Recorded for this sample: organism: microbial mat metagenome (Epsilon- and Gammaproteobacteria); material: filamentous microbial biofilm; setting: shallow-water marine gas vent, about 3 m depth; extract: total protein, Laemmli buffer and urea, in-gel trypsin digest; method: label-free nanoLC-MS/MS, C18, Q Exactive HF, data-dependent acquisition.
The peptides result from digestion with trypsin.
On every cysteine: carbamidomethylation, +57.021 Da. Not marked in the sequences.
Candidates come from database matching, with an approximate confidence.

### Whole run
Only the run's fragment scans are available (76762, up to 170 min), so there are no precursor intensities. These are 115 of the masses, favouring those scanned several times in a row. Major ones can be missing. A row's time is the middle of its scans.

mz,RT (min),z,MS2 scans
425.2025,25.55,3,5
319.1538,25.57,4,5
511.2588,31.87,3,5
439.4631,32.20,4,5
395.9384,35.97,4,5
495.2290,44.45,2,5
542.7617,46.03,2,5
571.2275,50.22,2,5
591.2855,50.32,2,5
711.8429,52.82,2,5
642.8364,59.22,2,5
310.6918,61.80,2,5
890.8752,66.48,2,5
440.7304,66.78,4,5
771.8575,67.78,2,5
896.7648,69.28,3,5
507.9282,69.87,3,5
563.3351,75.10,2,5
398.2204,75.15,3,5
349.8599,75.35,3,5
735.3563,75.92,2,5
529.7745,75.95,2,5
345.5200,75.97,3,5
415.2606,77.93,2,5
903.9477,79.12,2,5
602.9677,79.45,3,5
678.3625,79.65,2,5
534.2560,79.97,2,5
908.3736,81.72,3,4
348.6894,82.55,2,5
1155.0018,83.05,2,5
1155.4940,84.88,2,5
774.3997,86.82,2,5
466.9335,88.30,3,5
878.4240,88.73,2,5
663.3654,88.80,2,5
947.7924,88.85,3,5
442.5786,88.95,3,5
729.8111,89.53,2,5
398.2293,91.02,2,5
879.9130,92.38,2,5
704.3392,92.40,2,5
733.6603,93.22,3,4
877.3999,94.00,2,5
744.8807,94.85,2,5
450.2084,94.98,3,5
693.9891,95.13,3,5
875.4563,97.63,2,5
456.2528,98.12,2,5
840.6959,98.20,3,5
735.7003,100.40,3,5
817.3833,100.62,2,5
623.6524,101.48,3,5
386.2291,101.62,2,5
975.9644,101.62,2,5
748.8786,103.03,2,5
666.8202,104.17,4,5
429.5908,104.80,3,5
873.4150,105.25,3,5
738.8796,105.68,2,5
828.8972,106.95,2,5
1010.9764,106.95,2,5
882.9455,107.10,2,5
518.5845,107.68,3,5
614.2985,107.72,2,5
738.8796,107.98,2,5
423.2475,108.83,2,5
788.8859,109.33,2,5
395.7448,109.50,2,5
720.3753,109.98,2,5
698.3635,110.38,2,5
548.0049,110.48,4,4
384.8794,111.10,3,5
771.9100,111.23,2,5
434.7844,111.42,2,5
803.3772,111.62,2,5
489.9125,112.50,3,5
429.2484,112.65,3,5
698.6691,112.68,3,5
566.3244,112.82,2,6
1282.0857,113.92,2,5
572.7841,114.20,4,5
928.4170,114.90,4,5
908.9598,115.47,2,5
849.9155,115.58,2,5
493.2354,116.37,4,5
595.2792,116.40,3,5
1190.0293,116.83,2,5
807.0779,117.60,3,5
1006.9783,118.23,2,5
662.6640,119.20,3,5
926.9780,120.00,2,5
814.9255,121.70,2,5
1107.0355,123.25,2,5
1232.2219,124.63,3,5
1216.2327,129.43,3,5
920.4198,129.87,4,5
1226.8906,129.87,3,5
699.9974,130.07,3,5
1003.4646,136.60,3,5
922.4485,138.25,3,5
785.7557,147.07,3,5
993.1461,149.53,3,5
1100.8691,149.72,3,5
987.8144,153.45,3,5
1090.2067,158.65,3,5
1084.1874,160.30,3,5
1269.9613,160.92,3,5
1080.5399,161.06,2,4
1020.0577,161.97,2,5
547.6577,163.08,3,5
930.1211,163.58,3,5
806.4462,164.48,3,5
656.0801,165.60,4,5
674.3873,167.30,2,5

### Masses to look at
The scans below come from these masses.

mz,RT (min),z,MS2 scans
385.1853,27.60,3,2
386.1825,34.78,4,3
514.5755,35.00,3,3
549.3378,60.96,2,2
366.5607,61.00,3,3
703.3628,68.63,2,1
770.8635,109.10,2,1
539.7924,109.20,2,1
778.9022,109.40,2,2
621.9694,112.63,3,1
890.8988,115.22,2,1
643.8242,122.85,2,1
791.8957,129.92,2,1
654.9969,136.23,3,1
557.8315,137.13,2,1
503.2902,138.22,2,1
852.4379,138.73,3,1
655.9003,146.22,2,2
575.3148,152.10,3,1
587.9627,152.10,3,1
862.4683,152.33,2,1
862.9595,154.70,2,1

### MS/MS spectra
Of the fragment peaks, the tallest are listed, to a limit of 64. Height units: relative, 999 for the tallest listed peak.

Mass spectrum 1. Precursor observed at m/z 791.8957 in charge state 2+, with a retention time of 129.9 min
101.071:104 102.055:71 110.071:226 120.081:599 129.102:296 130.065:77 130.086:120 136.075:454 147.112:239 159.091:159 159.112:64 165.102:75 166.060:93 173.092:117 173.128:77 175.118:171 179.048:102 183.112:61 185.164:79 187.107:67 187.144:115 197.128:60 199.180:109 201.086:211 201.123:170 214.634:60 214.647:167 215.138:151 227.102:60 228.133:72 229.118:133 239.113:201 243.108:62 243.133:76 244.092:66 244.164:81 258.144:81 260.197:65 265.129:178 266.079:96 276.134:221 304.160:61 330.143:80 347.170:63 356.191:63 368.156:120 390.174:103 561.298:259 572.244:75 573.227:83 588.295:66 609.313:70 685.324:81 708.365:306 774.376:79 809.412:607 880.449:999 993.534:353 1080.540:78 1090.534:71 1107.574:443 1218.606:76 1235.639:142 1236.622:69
Best match: EAFQNLATFSGIER (0.99)
Identified fragments: 101.07 immonium Q; 102.06 a1; 120.08 immonium F; 173.09 a2; 175.12 y1; 201.09 b2; 215.14 int(IE-CO); 228.13 int(NL); 243.11 int(QN); 243.13 int(IE); 258.14 int(SGI); 276.13 int(FQ); 304.16 y2; 330.14 b3-H2O; 347.17 int(AFQ); 356.19 int(QNL); 390.17 int(FQN); 561.30 y5; 572.24 b5-H2O; 573.23 b5-NH3; 609.31 y11-H2O^2; 685.32 b6-H2O; 708.37 y6; 774.38 b7; 809.41 y7; 880.45 y8; 993.53 y9; 1107.57 y10; 1218.61 y11-NH3; 1235.64 y11

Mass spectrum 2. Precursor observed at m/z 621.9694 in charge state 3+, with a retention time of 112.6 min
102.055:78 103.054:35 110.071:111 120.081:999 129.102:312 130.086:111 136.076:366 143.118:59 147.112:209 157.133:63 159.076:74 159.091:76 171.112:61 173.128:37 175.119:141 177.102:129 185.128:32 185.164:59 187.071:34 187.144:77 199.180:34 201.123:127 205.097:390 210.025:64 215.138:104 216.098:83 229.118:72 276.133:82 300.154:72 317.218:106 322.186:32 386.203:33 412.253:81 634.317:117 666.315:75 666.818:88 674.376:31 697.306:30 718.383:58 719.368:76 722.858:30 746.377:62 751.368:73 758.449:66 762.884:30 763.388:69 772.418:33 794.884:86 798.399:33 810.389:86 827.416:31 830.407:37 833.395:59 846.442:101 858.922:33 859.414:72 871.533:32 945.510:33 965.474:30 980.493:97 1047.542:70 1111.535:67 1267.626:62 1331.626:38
Best match: FGASGLGYFQM[Oxidation]KEDGLK (0.99)
Identified fragments: 102.06 immonium E; 120.08 immonium F; 129.10 y1-H2O; 130.09 y1-NH3; 136.08 immonium Y; 143.12 int(GL-CO); 147.11 y1; 159.08 int(AS); 171.11 int(GL); 177.10 a2; 205.10 b2; 216.10 int(GAS); 276.13 b3; 317.22 y3; 634.32 y11-CH4SO^2; 666.32 y11^2; 666.82 y11^2 M+1; 719.37 y13-CH4SO^2; 722.86 y12^2; 751.37 y13^2; 762.88 y14-CH4SO^2; 772.42 y7-CH4SO; 794.88 y14^2; 798.40 y15-CH4SO^2; 830.41 y15^2; 858.92 y16^2; 1047.54 y9-CH4SO; 1111.54 y9; 1267.63 y11-CH4SO; 1331.63 y11

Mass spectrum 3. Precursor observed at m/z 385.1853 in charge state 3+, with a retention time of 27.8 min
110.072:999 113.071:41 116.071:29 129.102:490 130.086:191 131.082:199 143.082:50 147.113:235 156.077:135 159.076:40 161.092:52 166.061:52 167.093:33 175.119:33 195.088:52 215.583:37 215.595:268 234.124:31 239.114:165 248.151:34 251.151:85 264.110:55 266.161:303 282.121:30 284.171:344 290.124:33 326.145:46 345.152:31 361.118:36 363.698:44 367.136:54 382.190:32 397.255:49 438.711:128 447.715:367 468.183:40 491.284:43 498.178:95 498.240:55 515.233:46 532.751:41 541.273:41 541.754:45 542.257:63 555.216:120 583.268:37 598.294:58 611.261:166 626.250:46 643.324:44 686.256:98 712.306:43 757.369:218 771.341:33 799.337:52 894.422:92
Best match: ASTHNDMIHK (0.99)
Identified fragments: 110.07 immonium H; 129.10 y1-H2O; 130.09 y1-NH3; 131.08 a2; 147.11 y1; 159.08 b2; 239.11 int(TH); 251.15 int(IH); 266.16 y2-H2O; 284.17 y2; 326.15 int(STH); 361.12 int(NDM); 367.14 int(HND); 382.19 int(MIH); 397.26 y3; 438.71 y7-H2O^2; 447.72 y7^2; 468.18 int(THND); 498.18 int(HNDM); 498.24 y8^2; 532.75 y9-H2O^2; 541.75 y9^2; 626.25 b6; 643.32 y5; 757.37 y6; 894.42 y7

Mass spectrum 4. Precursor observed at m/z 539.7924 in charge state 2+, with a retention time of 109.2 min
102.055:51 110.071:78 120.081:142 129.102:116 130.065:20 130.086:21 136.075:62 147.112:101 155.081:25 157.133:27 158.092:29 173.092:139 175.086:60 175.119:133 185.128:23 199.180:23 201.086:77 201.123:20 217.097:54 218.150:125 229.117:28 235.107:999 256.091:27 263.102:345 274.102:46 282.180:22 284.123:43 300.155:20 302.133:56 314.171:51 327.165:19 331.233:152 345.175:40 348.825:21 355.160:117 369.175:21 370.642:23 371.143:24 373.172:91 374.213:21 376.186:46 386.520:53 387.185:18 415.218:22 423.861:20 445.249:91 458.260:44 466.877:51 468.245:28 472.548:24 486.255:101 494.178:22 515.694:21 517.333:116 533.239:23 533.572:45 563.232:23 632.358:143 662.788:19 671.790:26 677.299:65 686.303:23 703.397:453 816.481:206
Best match: DFIADSVIAK (0.99)
Identified fragments: 120.08 immonium F; 129.10 y1-H2O; 130.09 y1-NH3; 147.11 y1; 157.13 int(IA-CO); 185.13 int(IA); 201.12 y2-NH3; 218.15 y2; 235.11 a2; 256.09 int(ADS-H2O); 263.10 b2; 274.10 int(ADS); 284.12 int(DSV-H2O); 300.16 int(IAD); 302.13 int(DSV); 331.23 y3; 373.17 int(ADSV); 376.19 b3; 387.19 int(IADS); 415.22 int(DSVI); 517.33 y5; 632.36 y6; 703.40 y7; 816.48 y8

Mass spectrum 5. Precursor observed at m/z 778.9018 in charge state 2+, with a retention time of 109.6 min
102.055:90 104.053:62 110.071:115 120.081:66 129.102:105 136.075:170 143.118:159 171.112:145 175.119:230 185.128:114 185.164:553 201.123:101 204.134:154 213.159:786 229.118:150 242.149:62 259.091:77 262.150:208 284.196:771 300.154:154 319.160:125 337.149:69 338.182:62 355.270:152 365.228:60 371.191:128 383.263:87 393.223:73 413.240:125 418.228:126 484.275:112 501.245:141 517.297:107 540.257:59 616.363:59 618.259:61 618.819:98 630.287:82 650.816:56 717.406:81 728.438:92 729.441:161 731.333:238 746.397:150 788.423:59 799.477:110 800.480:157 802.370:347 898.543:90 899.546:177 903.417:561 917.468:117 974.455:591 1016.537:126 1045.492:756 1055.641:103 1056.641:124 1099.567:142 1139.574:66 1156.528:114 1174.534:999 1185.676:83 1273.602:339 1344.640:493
Best match: VLAVEAATATEYYR (0.99)
Identified fragments: 102.06 immonium E; 136.08 immonium Y; 143.12 int(AV-CO); 171.11 int(AV); 175.12 y1; 185.13 int(LA); 185.16 a2; 201.12 int(VE-CO); 213.16 b2; 229.12 int(VE); 284.20 b3; 300.15 int(AVE); 338.18 y2; 355.27 a4; 371.19 int(AVEA); 383.26 b4; 413.24 int(LAVE); 501.25 y3; 630.29 y4; 731.33 y5; 802.37 y6; 903.42 y7; 974.46 y8; 1045.49 y9; 1156.53 y10-H2O; 1174.53 y10; 1273.60 y11; 1344.64 y12

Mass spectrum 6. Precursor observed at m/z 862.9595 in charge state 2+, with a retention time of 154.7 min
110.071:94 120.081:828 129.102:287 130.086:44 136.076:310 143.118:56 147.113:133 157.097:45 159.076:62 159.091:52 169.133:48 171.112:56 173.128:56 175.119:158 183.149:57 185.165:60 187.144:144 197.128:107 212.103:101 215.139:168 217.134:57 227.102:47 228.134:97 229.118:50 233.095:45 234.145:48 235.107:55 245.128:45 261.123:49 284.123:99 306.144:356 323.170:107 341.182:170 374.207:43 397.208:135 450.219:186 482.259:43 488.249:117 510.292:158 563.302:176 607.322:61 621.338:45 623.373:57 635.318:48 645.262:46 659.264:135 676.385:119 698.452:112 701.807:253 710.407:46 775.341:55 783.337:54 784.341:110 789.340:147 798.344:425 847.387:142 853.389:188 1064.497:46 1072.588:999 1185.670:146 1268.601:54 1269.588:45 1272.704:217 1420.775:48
Best match: TGFFSLPN[Deamidated]ALILSESK (0.95)
Identified fragments: 120.08 immonium F; 129.10 y1-H2O; 130.09 y1-NH3; 147.11 y1; 159.08 b2; 234.15 y2; 235.11 int(FS); 284.12 int(PN[Deamidated]A); 306.14 b3; 397.21 int(LPN[Deamidated]A); 450.22 y4; 510.29 int(PN[Deamidated]ALI); 563.30 y5; 623.37 int(PN[Deamidated]ALIL); 635.32 b6-H2O; 676.39 y6; 1072.59 y10; 1185.67 y11; 1272.70 y12

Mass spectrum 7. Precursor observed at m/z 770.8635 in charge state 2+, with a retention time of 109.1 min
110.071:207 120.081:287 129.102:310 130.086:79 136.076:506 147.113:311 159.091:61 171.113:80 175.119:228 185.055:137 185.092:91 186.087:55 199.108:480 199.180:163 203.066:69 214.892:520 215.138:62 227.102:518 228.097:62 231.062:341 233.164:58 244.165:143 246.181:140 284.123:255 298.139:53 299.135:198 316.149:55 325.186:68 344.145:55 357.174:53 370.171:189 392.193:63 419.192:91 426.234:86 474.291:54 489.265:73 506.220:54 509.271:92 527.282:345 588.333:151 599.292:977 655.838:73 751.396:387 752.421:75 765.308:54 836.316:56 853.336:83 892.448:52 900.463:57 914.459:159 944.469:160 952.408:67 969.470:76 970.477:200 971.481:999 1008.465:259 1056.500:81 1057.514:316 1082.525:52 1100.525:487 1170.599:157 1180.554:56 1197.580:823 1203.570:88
Best match: unidentified

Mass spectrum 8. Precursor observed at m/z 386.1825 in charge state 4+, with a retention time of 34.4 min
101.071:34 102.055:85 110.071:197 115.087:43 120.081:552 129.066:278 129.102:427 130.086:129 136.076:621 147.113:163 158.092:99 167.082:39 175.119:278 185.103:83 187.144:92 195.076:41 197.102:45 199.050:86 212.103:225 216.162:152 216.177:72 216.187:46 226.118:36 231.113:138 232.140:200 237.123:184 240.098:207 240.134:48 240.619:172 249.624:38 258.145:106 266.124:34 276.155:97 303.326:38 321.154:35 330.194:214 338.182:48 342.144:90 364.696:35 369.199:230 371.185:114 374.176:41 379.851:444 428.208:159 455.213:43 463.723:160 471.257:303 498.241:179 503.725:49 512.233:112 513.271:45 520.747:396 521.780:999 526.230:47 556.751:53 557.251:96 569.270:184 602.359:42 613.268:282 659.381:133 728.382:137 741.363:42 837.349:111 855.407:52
Best match: EQFPNANKDEHGR (0.99)
Identified fragments: 101.07 immonium Q; 102.06 a1; 110.07 immonium H; 120.08 immonium F; 158.09 y1-NH3; 175.12 y1; 185.10 y3^2; 212.10 int(PN); 232.14 y2; 240.10 b2-H2O; 240.62 y4-H2O^2; 249.62 y4^2; 369.20 y3; 371.19 y6^2; 379.85 y10^3; 428.21 y7^2; 455.21 y8-NH3^2; 463.72 y8^2; 498.24 y4; 512.23 y9-NH3^2; 520.75 y9^2; 569.27 y10^2; 613.27 y5; 741.36 y6; 855.41 y7

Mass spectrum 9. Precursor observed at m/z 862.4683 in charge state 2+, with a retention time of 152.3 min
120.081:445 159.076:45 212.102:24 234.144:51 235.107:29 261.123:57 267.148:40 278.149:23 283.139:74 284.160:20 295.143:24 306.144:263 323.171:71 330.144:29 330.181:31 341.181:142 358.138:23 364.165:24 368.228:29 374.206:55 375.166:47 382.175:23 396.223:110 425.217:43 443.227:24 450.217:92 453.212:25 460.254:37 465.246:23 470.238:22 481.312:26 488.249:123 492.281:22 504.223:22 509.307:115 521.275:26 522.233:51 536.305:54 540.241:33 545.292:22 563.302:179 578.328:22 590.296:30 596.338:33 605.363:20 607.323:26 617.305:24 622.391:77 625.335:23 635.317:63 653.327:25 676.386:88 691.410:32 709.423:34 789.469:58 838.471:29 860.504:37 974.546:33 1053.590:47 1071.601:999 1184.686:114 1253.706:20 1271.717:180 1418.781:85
Compared with scan 6, the neutral mass is about 0.98 Da lighter. Shared peaks include that scan's b2, b3, y2, y4, y5 and y6. Moved by the same mass: that scan's y10 to 1071.60, y11 to 1184.69, y12 to 1271.72.
Best match: TGFFSLPNALILSESK (0.99)
Identified fragments: 120.08 immonium F; 159.08 b2; 212.10 int(PN); 234.14 y2; 235.11 int(FS); 267.15 int(FF-CO); 278.15 a3; 283.14 int(PNA); 295.14 int(FF); 306.14 b3; 364.17 int(FFS-H2O); 382.18 int(FFS); 396.22 int(LPNA); 425.22 a4; 450.22 y4; 453.21 b4; 509.31 int(PNALI); 522.23 b5-H2O; 536.31 y10^2; 540.24 b5; 545.29 y5-H2O; 563.30 y5; 622.39 int(PNALIL); 625.34 a6; 635.32 b6-H2O; 653.33 b6; 676.39 y6; 789.47 y7; 860.50 y8; 974.55 y9; 1053.59 y10-H2O; 1071.60 y10; 1184.69 y11; 1253.71 y12-H2O; 1271.72 y12; 1418.78 y13

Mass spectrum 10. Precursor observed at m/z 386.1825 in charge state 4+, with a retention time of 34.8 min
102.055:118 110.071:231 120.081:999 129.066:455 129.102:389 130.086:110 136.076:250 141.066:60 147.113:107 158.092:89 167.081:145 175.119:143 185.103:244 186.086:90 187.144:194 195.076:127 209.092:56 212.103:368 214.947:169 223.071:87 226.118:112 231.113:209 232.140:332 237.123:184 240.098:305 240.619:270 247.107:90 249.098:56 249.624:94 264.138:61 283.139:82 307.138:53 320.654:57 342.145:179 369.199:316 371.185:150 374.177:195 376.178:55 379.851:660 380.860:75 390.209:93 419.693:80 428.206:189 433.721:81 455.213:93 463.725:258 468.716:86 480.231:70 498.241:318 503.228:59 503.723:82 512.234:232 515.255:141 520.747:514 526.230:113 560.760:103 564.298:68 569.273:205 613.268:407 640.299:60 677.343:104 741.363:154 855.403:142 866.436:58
Same precursor as scan 8 and at about the same time. Shared peaks include that scan's y6, y6^2, y7, y7^2, y8^2, y9^2, y10^2 and y10^3.
Best match: EQFPNANKDEHGR (0.99)
Identified fragments: 102.06 a1; 110.07 immonium H; 120.08 immonium F; 158.09 y1-NH3; 175.12 y1; 185.10 y3^2; 186.09 int(NA); 212.10 int(PN); 232.14 y2; 240.10 b2-H2O; 240.62 y4-H2O^2; 249.62 y4^2; 283.14 int(PNA); 307.14 y5^2; 369.20 y3; 371.19 y6^2; 379.85 y10^3; 419.69 y7-NH3^2; 428.21 y7^2; 455.21 y8-NH3^2; 463.73 y8^2; 480.23 y4-H2O; 498.24 y4; 512.23 y9-NH3^2; 520.75 y9^2; 560.76 y10-NH3^2; 569.27 y10^2; 613.27 y5; 741.36 y6; 855.40 y7

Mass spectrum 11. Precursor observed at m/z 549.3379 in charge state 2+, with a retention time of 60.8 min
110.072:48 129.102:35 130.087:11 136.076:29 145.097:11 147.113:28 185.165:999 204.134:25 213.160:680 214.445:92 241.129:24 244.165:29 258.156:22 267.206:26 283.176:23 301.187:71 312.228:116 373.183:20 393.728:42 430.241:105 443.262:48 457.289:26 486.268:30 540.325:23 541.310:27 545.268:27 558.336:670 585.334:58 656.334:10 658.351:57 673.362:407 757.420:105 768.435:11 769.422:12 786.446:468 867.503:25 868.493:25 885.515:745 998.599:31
Best match: VIVLDTRPGK (0.99)
Identified fragments: 129.10 y1-H2O; 130.09 y1-NH3; 147.11 y1; 185.17 a2; 204.13 y2; 213.16 b2; 258.16 int(TR); 283.18 y3-H2O; 301.19 y3; 312.23 b3; 373.18 int(DTR); 393.73 y7^2; 443.26 y8^2; 457.29 y4; 486.27 int(LDTR); 541.31 y5-NH3; 558.34 y5; 656.33 y6-NH3; 673.36 y6; 768.44 y7-H2O; 769.42 y7-NH3; 786.45 y7; 867.50 y8-H2O; 868.49 y8-NH3; 885.52 y8; 998.60 y9

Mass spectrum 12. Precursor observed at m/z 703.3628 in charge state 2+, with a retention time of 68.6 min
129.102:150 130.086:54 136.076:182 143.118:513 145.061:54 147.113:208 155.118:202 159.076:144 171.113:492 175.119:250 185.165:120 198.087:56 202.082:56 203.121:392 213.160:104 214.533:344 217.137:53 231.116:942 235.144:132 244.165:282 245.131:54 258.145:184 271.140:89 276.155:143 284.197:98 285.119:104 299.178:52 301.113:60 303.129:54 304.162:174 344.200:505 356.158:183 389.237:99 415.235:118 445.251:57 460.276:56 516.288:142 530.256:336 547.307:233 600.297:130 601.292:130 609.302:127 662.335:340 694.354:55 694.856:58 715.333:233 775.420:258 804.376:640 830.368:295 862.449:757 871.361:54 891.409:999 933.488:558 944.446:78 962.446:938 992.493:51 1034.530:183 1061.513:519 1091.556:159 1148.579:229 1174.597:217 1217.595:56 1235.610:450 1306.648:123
Best match: VASGGTASLDSAIEK (0.99)
Identified fragments: 129.10 y1-H2O; 130.09 y1-NH3; 143.12 a2; 147.11 y1; 171.11 b2; 202.08 int(SGG); 258.15 b3; 276.16 y2; 303.13 int(SGGT); 389.24 y3; 460.28 y4; 547.31 y5; 609.30 y13-H2O^2; 662.34 y6; 694.35 parent-H2O^2; 694.86 parent-H2O^2 M+1; 775.42 y7; 862.45 y8; 933.49 y9; 1034.53 y10; 1091.56 y11; 1148.58 y12; 1217.60 y13-H2O; 1235.61 y13; 1306.65 y14

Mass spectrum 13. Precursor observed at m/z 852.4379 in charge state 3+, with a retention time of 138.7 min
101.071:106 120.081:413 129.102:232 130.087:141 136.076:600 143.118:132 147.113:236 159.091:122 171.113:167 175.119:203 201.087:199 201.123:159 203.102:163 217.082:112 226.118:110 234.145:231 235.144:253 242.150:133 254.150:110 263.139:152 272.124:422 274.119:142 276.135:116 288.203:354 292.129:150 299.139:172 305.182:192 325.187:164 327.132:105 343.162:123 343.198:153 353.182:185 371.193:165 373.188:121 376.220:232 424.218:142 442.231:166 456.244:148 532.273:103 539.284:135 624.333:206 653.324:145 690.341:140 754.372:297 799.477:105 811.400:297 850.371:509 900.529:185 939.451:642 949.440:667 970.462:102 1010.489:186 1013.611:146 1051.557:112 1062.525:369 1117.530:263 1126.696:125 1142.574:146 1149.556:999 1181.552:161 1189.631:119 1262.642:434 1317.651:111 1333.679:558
Best match: FGSVVNIASIVGETGNAGQTNYAASK (0.90)
Identified fragments: 101.07 immonium Q; 120.08 immonium F; 129.10 y1-H2O; 130.09 y1-NH3; 136.08 immonium Y; 147.11 y1; 234.15 y2; 274.12 b3-H2O; 292.13 b3; 305.18 y3; 343.20 int(GSVV); 373.19 b4-H2O; 376.22 y4; 539.28 y5; 653.32 y6; 754.37 y7; 939.45 y9; 1010.49 y10; 1181.55 y12

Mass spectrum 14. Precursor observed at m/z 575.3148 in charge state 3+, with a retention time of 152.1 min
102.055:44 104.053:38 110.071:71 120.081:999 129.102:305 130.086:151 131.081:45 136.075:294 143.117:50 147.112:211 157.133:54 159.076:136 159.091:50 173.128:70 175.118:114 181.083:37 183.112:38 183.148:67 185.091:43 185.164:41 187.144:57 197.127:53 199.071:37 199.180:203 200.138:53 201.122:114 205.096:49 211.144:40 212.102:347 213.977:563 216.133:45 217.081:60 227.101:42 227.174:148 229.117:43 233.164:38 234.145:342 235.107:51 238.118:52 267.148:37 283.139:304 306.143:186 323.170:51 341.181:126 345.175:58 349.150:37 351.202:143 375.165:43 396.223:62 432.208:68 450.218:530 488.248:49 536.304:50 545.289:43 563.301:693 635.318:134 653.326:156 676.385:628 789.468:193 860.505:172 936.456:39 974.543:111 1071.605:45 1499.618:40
The same neutral mass as scan 9, in a different charge state and at about the same time. Recurring here: scan 9's y4, y5, y6, y7, y8, y9, y10 and y10^2.
Best match: TGFFSLPNALILSESK (0.99)
Identified fragments: 102.06 immonium E; 120.08 immonium F; 129.10 y1-H2O; 130.09 y1-NH3; 131.08 a2; 147.11 y1; 159.08 b2; 173.13 int(SL-CO); 183.11 int(SL-H2O); 183.15 int(LP-CO); 199.07 int(SE-H2O); 199.18 int(LI-CO); 201.12 int(SL); 205.10 int(GF); 211.14 int(LP); 212.10 int(PN); 216.13 y2-H2O; 217.08 int(SE); 227.17 int(LI); 234.15 y2; 235.11 int(FS); 283.14 int(PNA); 306.14 b3; 345.18 y3-H2O; 396.22 int(LPNA); 432.21 y4-H2O; 450.22 y4; 536.30 y10^2; 545.29 y5-H2O; 563.30 y5; 635.32 b6-H2O; 653.33 b6; 676.39 y6; 789.47 y7; 860.51 y8; 974.54 y9; 1071.61 y10

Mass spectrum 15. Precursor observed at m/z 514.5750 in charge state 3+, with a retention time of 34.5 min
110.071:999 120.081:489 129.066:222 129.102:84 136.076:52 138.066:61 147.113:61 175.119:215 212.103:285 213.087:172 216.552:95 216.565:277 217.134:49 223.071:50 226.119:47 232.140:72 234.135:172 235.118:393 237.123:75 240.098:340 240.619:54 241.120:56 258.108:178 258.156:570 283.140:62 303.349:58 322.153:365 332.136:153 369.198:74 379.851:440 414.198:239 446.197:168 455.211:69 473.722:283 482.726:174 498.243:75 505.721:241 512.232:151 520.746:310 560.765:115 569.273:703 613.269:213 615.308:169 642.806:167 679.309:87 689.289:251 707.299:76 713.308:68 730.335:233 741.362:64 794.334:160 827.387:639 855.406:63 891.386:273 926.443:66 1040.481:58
Same neutral mass as scan 8, at another charge and at about the same time. Recurring here: that scan's y3, y4, y5, y6, y7, y9^2, y10^2 and y10^3.
Best match: EQFPNANKDEHGR (0.99)
Identified fragments: 110.07 immonium H; 120.08 immonium F; 175.12 y1; 232.14 y2; 240.10 b2-H2O; 240.62 y4-H2O^2; 258.11 b2; 283.14 int(PNA); 369.20 y3; 379.85 y10^3; 455.21 y8-NH3^2; 498.24 y4; 512.23 y9-NH3^2; 520.75 y9^2; 560.77 y10-NH3^2; 569.27 y10^2; 613.27 y5; 642.81 y11^2; 741.36 y6; 855.41 y7; 926.44 y8; 1040.48 y9

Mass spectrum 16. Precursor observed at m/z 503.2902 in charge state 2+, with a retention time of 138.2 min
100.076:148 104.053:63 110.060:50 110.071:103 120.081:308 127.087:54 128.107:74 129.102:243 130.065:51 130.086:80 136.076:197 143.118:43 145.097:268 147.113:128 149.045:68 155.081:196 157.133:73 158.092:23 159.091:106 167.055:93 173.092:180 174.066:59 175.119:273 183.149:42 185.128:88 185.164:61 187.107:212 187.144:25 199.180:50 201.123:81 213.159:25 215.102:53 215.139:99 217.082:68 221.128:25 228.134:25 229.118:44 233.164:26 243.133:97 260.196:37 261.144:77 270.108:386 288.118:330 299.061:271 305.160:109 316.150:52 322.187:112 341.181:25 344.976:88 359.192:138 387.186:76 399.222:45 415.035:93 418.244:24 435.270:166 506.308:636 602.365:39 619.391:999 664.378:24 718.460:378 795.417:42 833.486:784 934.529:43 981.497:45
Best match: ATDVLALFR (0.99)
Identified fragments: 120.08 immonium F; 145.10 a2; 155.08 b2-H2O; 157.13 int(LA-CO); 158.09 y1-NH3; 173.09 b2; 175.12 y1; 185.13 int(LA); 185.16 int(VL-CO); 187.11 int(DV-CO); 213.16 int(VL); 215.10 int(DV); 217.08 int(TD); 270.11 b3-H2O; 288.12 b3; 305.16 y2-NH3; 316.15 int(TDV); 322.19 y2; 359.19 a4; 387.19 b4; 399.22 int(DVLA); 418.24 y3-NH3; 435.27 y3; 506.31 y4; 602.37 y5-NH3; 619.39 y5; 718.46 y6; 833.49 y7; 934.53 y8

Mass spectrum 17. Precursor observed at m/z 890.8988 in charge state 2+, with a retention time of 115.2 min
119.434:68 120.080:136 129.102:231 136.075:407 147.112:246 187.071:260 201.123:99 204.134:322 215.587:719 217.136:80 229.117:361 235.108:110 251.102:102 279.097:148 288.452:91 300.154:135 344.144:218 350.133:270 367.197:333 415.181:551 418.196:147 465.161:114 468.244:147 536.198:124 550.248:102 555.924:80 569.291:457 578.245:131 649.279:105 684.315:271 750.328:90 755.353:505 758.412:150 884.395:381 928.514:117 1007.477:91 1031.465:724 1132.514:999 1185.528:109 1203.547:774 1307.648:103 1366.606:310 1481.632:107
Best match: ADIDYATFEADTTYGK (0.99)
Identified fragments: 120.08 immonium F; 129.10 y1-H2O; 136.08 immonium Y; 147.11 y1; 187.07 b2; 201.12 int(DI-CO); 204.13 y2; 229.12 int(DI); 235.11 int(YA); 251.10 int(DY-CO); 279.10 int(DY); 300.15 b3; 344.14 int(DID); 350.13 int(DYA); 367.20 y3; 415.18 b4; 468.24 y4; 550.25 a5; 569.29 y5; 578.25 b5; 649.28 b6; 684.32 y6; 750.33 b7; 755.35 y7; 884.40 y8; 1031.47 y9; 1132.51 y10; 1185.53 y11-H2O; 1203.55 y11; 1366.61 y12; 1481.63 y13

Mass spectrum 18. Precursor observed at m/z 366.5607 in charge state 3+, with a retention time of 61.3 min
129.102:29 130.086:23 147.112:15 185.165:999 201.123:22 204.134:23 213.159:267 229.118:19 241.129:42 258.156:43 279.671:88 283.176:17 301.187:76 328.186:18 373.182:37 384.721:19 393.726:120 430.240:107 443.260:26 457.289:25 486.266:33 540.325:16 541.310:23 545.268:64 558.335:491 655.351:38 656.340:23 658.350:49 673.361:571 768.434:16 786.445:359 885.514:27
The same neutral mass as scan 11, in a different charge state. Recurring here: that scan's y3, y4, y5, y6, y7, y7^2, y8 and y8^2.
Best match: VIVLDTRPGK (0.99)
Identified fragments: 129.10 y1-H2O; 130.09 y1-NH3; 147.11 y1; 185.17 a2; 201.12 int(LD-CO); 204.13 y2; 213.16 b2; 229.12 int(LD); 258.16 int(TR); 279.67 y5^2; 283.18 y3-H2O; 301.19 y3; 328.19 int(VLD); 373.18 int(DTR); 384.72 y7-H2O^2; 393.73 y7^2; 443.26 y8^2; 457.29 y4; 486.27 int(LDTR); 540.33 y5-H2O; 541.31 y5-NH3; 558.34 y5; 655.35 y6-H2O; 656.34 y6-NH3; 673.36 y6; 768.43 y7-H2O; 786.45 y7; 885.51 y8

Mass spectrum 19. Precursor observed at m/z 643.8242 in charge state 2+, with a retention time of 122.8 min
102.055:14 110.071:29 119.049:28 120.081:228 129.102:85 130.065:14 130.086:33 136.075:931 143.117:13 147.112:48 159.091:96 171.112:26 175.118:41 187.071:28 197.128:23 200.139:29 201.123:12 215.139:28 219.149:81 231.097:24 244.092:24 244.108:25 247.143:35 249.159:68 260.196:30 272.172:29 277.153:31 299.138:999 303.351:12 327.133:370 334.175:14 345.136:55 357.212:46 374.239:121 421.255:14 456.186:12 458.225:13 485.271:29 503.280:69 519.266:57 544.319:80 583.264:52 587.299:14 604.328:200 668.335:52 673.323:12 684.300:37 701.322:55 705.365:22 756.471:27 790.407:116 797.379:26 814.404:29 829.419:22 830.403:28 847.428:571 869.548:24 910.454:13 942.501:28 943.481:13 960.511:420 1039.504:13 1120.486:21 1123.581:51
Best match: YYIGWTENLK (0.99)
Identified fragments: 102.06 immonium E; 129.10 y1-H2O; 130.09 y1-NH3; 136.08 immonium Y; 143.12 int(IG-CO); 147.11 y1; 159.09 immonium W; 171.11 int(IG); 231.10 int(TE); 244.09 int(EN); 244.11 int(GW); 249.16 int(YI-CO); 260.20 y2; 277.15 int(YI); 299.14 a2; 327.13 b2; 334.18 int(YIG); 357.21 y3-NH3; 374.24 y3; 458.23 int(TENL); 485.27 y4-H2O; 503.28 y4; 587.30 y5-NH3; 604.33 y5; 790.41 y6; 829.42 y7-H2O; 830.40 y7-NH3; 847.43 y7; 942.50 y8-H2O; 943.48 y8-NH3; 960.51 y8; 1123.58 y9

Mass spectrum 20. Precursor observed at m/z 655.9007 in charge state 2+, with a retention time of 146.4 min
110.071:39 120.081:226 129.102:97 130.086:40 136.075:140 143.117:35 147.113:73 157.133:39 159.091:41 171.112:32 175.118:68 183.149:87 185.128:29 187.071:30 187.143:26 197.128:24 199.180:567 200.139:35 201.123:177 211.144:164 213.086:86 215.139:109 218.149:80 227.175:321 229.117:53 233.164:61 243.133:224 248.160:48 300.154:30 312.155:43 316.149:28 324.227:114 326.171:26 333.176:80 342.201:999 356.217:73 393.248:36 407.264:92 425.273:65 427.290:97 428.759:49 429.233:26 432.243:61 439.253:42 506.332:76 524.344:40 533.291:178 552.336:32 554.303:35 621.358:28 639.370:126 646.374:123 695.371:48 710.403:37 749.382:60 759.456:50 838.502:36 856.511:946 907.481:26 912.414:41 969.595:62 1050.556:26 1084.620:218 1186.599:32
Best match: LLDIPLITVDAK (0.99)
Identified fragments: 129.10 y1-H2O; 130.09 y1-NH3; 147.11 y1; 183.15 int(IP-CO); 187.07 int(DA); 187.14 int(IT-CO); 197.13 int(IT-H2O); 199.18 a2; 200.14 y2-H2O; 201.12 y2-NH3; 211.14 int(IP); 215.14 int(IT); 218.15 y2; 227.18 b2; 229.12 int(LD); 316.15 y3-NH3; 324.23 int(IPL); 326.17 int(DIP); 333.18 y3; 342.20 b3; 425.27 int(PLIT); 427.29 int(LITV); 428.76 y8^2; 429.23 int(ITVD); 432.24 y4; 439.25 int(LDIP); 524.34 a5; 533.29 y5; 552.34 b5; 639.37 int(PLITVD); 646.37 y6; 759.46 y7; 838.50 y8-H2O; 856.51 y8; 969.60 y9; 1084.62 y10

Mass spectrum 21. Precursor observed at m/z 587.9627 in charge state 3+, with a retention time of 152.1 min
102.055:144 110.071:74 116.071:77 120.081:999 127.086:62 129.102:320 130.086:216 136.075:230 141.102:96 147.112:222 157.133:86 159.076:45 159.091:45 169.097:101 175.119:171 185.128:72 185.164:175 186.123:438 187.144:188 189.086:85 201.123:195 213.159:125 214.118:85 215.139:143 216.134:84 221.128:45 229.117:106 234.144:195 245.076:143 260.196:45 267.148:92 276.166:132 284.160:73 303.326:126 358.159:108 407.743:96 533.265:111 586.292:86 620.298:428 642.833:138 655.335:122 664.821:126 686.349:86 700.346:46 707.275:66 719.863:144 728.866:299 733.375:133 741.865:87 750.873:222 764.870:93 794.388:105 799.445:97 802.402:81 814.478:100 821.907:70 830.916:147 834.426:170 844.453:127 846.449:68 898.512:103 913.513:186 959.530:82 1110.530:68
Best match: TGFFSLPNALILSESK with a calcium ion in place of two protons (+37.947 Da) (unlocalised) (0.40)
Identified fragments: 120.08 immonium F; 129.10 y1-H2O; 130.09 y1-NH3; 147.11 y1; 159.08 b2; 216.13 y2-H2O; 234.14 y2; 655.34 y12^2; 719.86 y13-H2O^2; 728.87 y13^2; 802.40 y14^2; 821.91 y15-H2O^2; 830.92 y15^2

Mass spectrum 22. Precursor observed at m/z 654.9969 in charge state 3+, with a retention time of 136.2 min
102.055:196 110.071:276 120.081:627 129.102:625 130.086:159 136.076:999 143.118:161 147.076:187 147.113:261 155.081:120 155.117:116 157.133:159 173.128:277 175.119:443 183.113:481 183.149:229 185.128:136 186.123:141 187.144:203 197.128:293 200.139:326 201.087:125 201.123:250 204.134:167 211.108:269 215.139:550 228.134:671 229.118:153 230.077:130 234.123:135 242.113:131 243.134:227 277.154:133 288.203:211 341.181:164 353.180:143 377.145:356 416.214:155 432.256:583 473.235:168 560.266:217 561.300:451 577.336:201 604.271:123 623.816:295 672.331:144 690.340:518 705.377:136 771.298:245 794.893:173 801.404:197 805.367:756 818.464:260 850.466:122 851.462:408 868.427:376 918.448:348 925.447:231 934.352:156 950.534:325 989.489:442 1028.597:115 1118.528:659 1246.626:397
Best match: LNFDNIKEALDEEGSLR (0.99)
Identified fragments: 102.06 immonium E; 120.08 immonium F; 157.13 int(AL-CO); 173.13 int(SL-CO); 175.12 y1; 183.11 int(SL-H2O); 185.13 int(AL); 200.14 a2; 201.09 int(EA); 201.12 int(SL); 211.11 b2-NH3; 228.13 b2; 229.12 int(LD); 230.08 int(DN); 288.20 y2; 377.15 int(NFD); 432.26 y4; 561.30 y5; 604.27 b5; 623.82 y11^2; 672.33 y6-H2O; 690.34 y6; 805.37 y7; 868.43 y15^2; 918.45 y8; 925.45 y16^2; 989.49 y9; 1118.53 y10; 1246.63 y11

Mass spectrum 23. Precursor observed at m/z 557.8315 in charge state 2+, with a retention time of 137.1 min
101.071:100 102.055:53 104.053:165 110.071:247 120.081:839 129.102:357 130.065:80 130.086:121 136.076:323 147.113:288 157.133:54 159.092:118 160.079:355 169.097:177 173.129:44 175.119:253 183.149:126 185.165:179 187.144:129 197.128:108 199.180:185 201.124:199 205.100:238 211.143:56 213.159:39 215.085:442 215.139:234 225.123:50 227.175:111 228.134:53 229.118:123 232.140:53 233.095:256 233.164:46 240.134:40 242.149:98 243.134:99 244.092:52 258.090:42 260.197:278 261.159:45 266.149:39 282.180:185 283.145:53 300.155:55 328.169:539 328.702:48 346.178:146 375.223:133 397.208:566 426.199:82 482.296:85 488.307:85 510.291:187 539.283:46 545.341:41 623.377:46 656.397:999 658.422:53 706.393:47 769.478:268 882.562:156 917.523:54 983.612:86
Best match: MTILPAIDLK (0.99)
Identified fragments: 104.05 immonium M; 129.10 y1-H2O; 130.09 y1-NH3; 147.11 y1; 205.10 a2; 215.09 b2-H2O; 233.10 b2; 260.20 y2; 282.18 int(LPA); 300.16 int(AID); 328.17 b3-H2O; 328.70 y6^2; 346.18 b3; 375.22 y3; 397.21 int(PAID); 488.31 y4; 510.29 int(PAIDL); 656.40 y6; 769.48 y7; 882.56 y8; 983.61 y9

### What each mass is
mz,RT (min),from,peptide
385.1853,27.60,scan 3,ASTHNDMIHK
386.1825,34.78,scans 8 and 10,EQFPNANKDEHGR
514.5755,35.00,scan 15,EQFPNANKDEHGR
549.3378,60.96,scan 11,VIVLDTRPGK
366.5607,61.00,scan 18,VIVLDTRPGK
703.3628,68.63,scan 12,VASGGTASLDSAIEK
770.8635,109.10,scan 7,not assigned
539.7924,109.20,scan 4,DFIADSVIAK
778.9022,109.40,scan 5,VLAVEAATATEYYR
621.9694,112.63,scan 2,FGASGLGYFQM[Oxidation]KEDGLK
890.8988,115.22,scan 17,ADIDYATFEADTTYGK
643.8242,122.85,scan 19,YYIGWTENLK
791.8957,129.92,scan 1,EAFQNLATFSGIER
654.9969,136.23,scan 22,LNFDNIKEALDEEGSLR
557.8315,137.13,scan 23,MTILPAIDLK
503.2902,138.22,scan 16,ATDVLALFR
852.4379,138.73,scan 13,FGSVVNIASIVGETGNAGQTNYAASK
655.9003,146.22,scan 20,LLDIPLITVDAK
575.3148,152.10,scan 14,TGFFSLPNALILSESK
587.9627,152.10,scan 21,TGFFSLPNALILSESK with a calcium ion in place of two protons (+37.947 Da); the site is not settled (only a guess)
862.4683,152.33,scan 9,TGFFSLPNALILSESK
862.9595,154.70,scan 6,TGFFSLPN[Deamidated]ALILSESK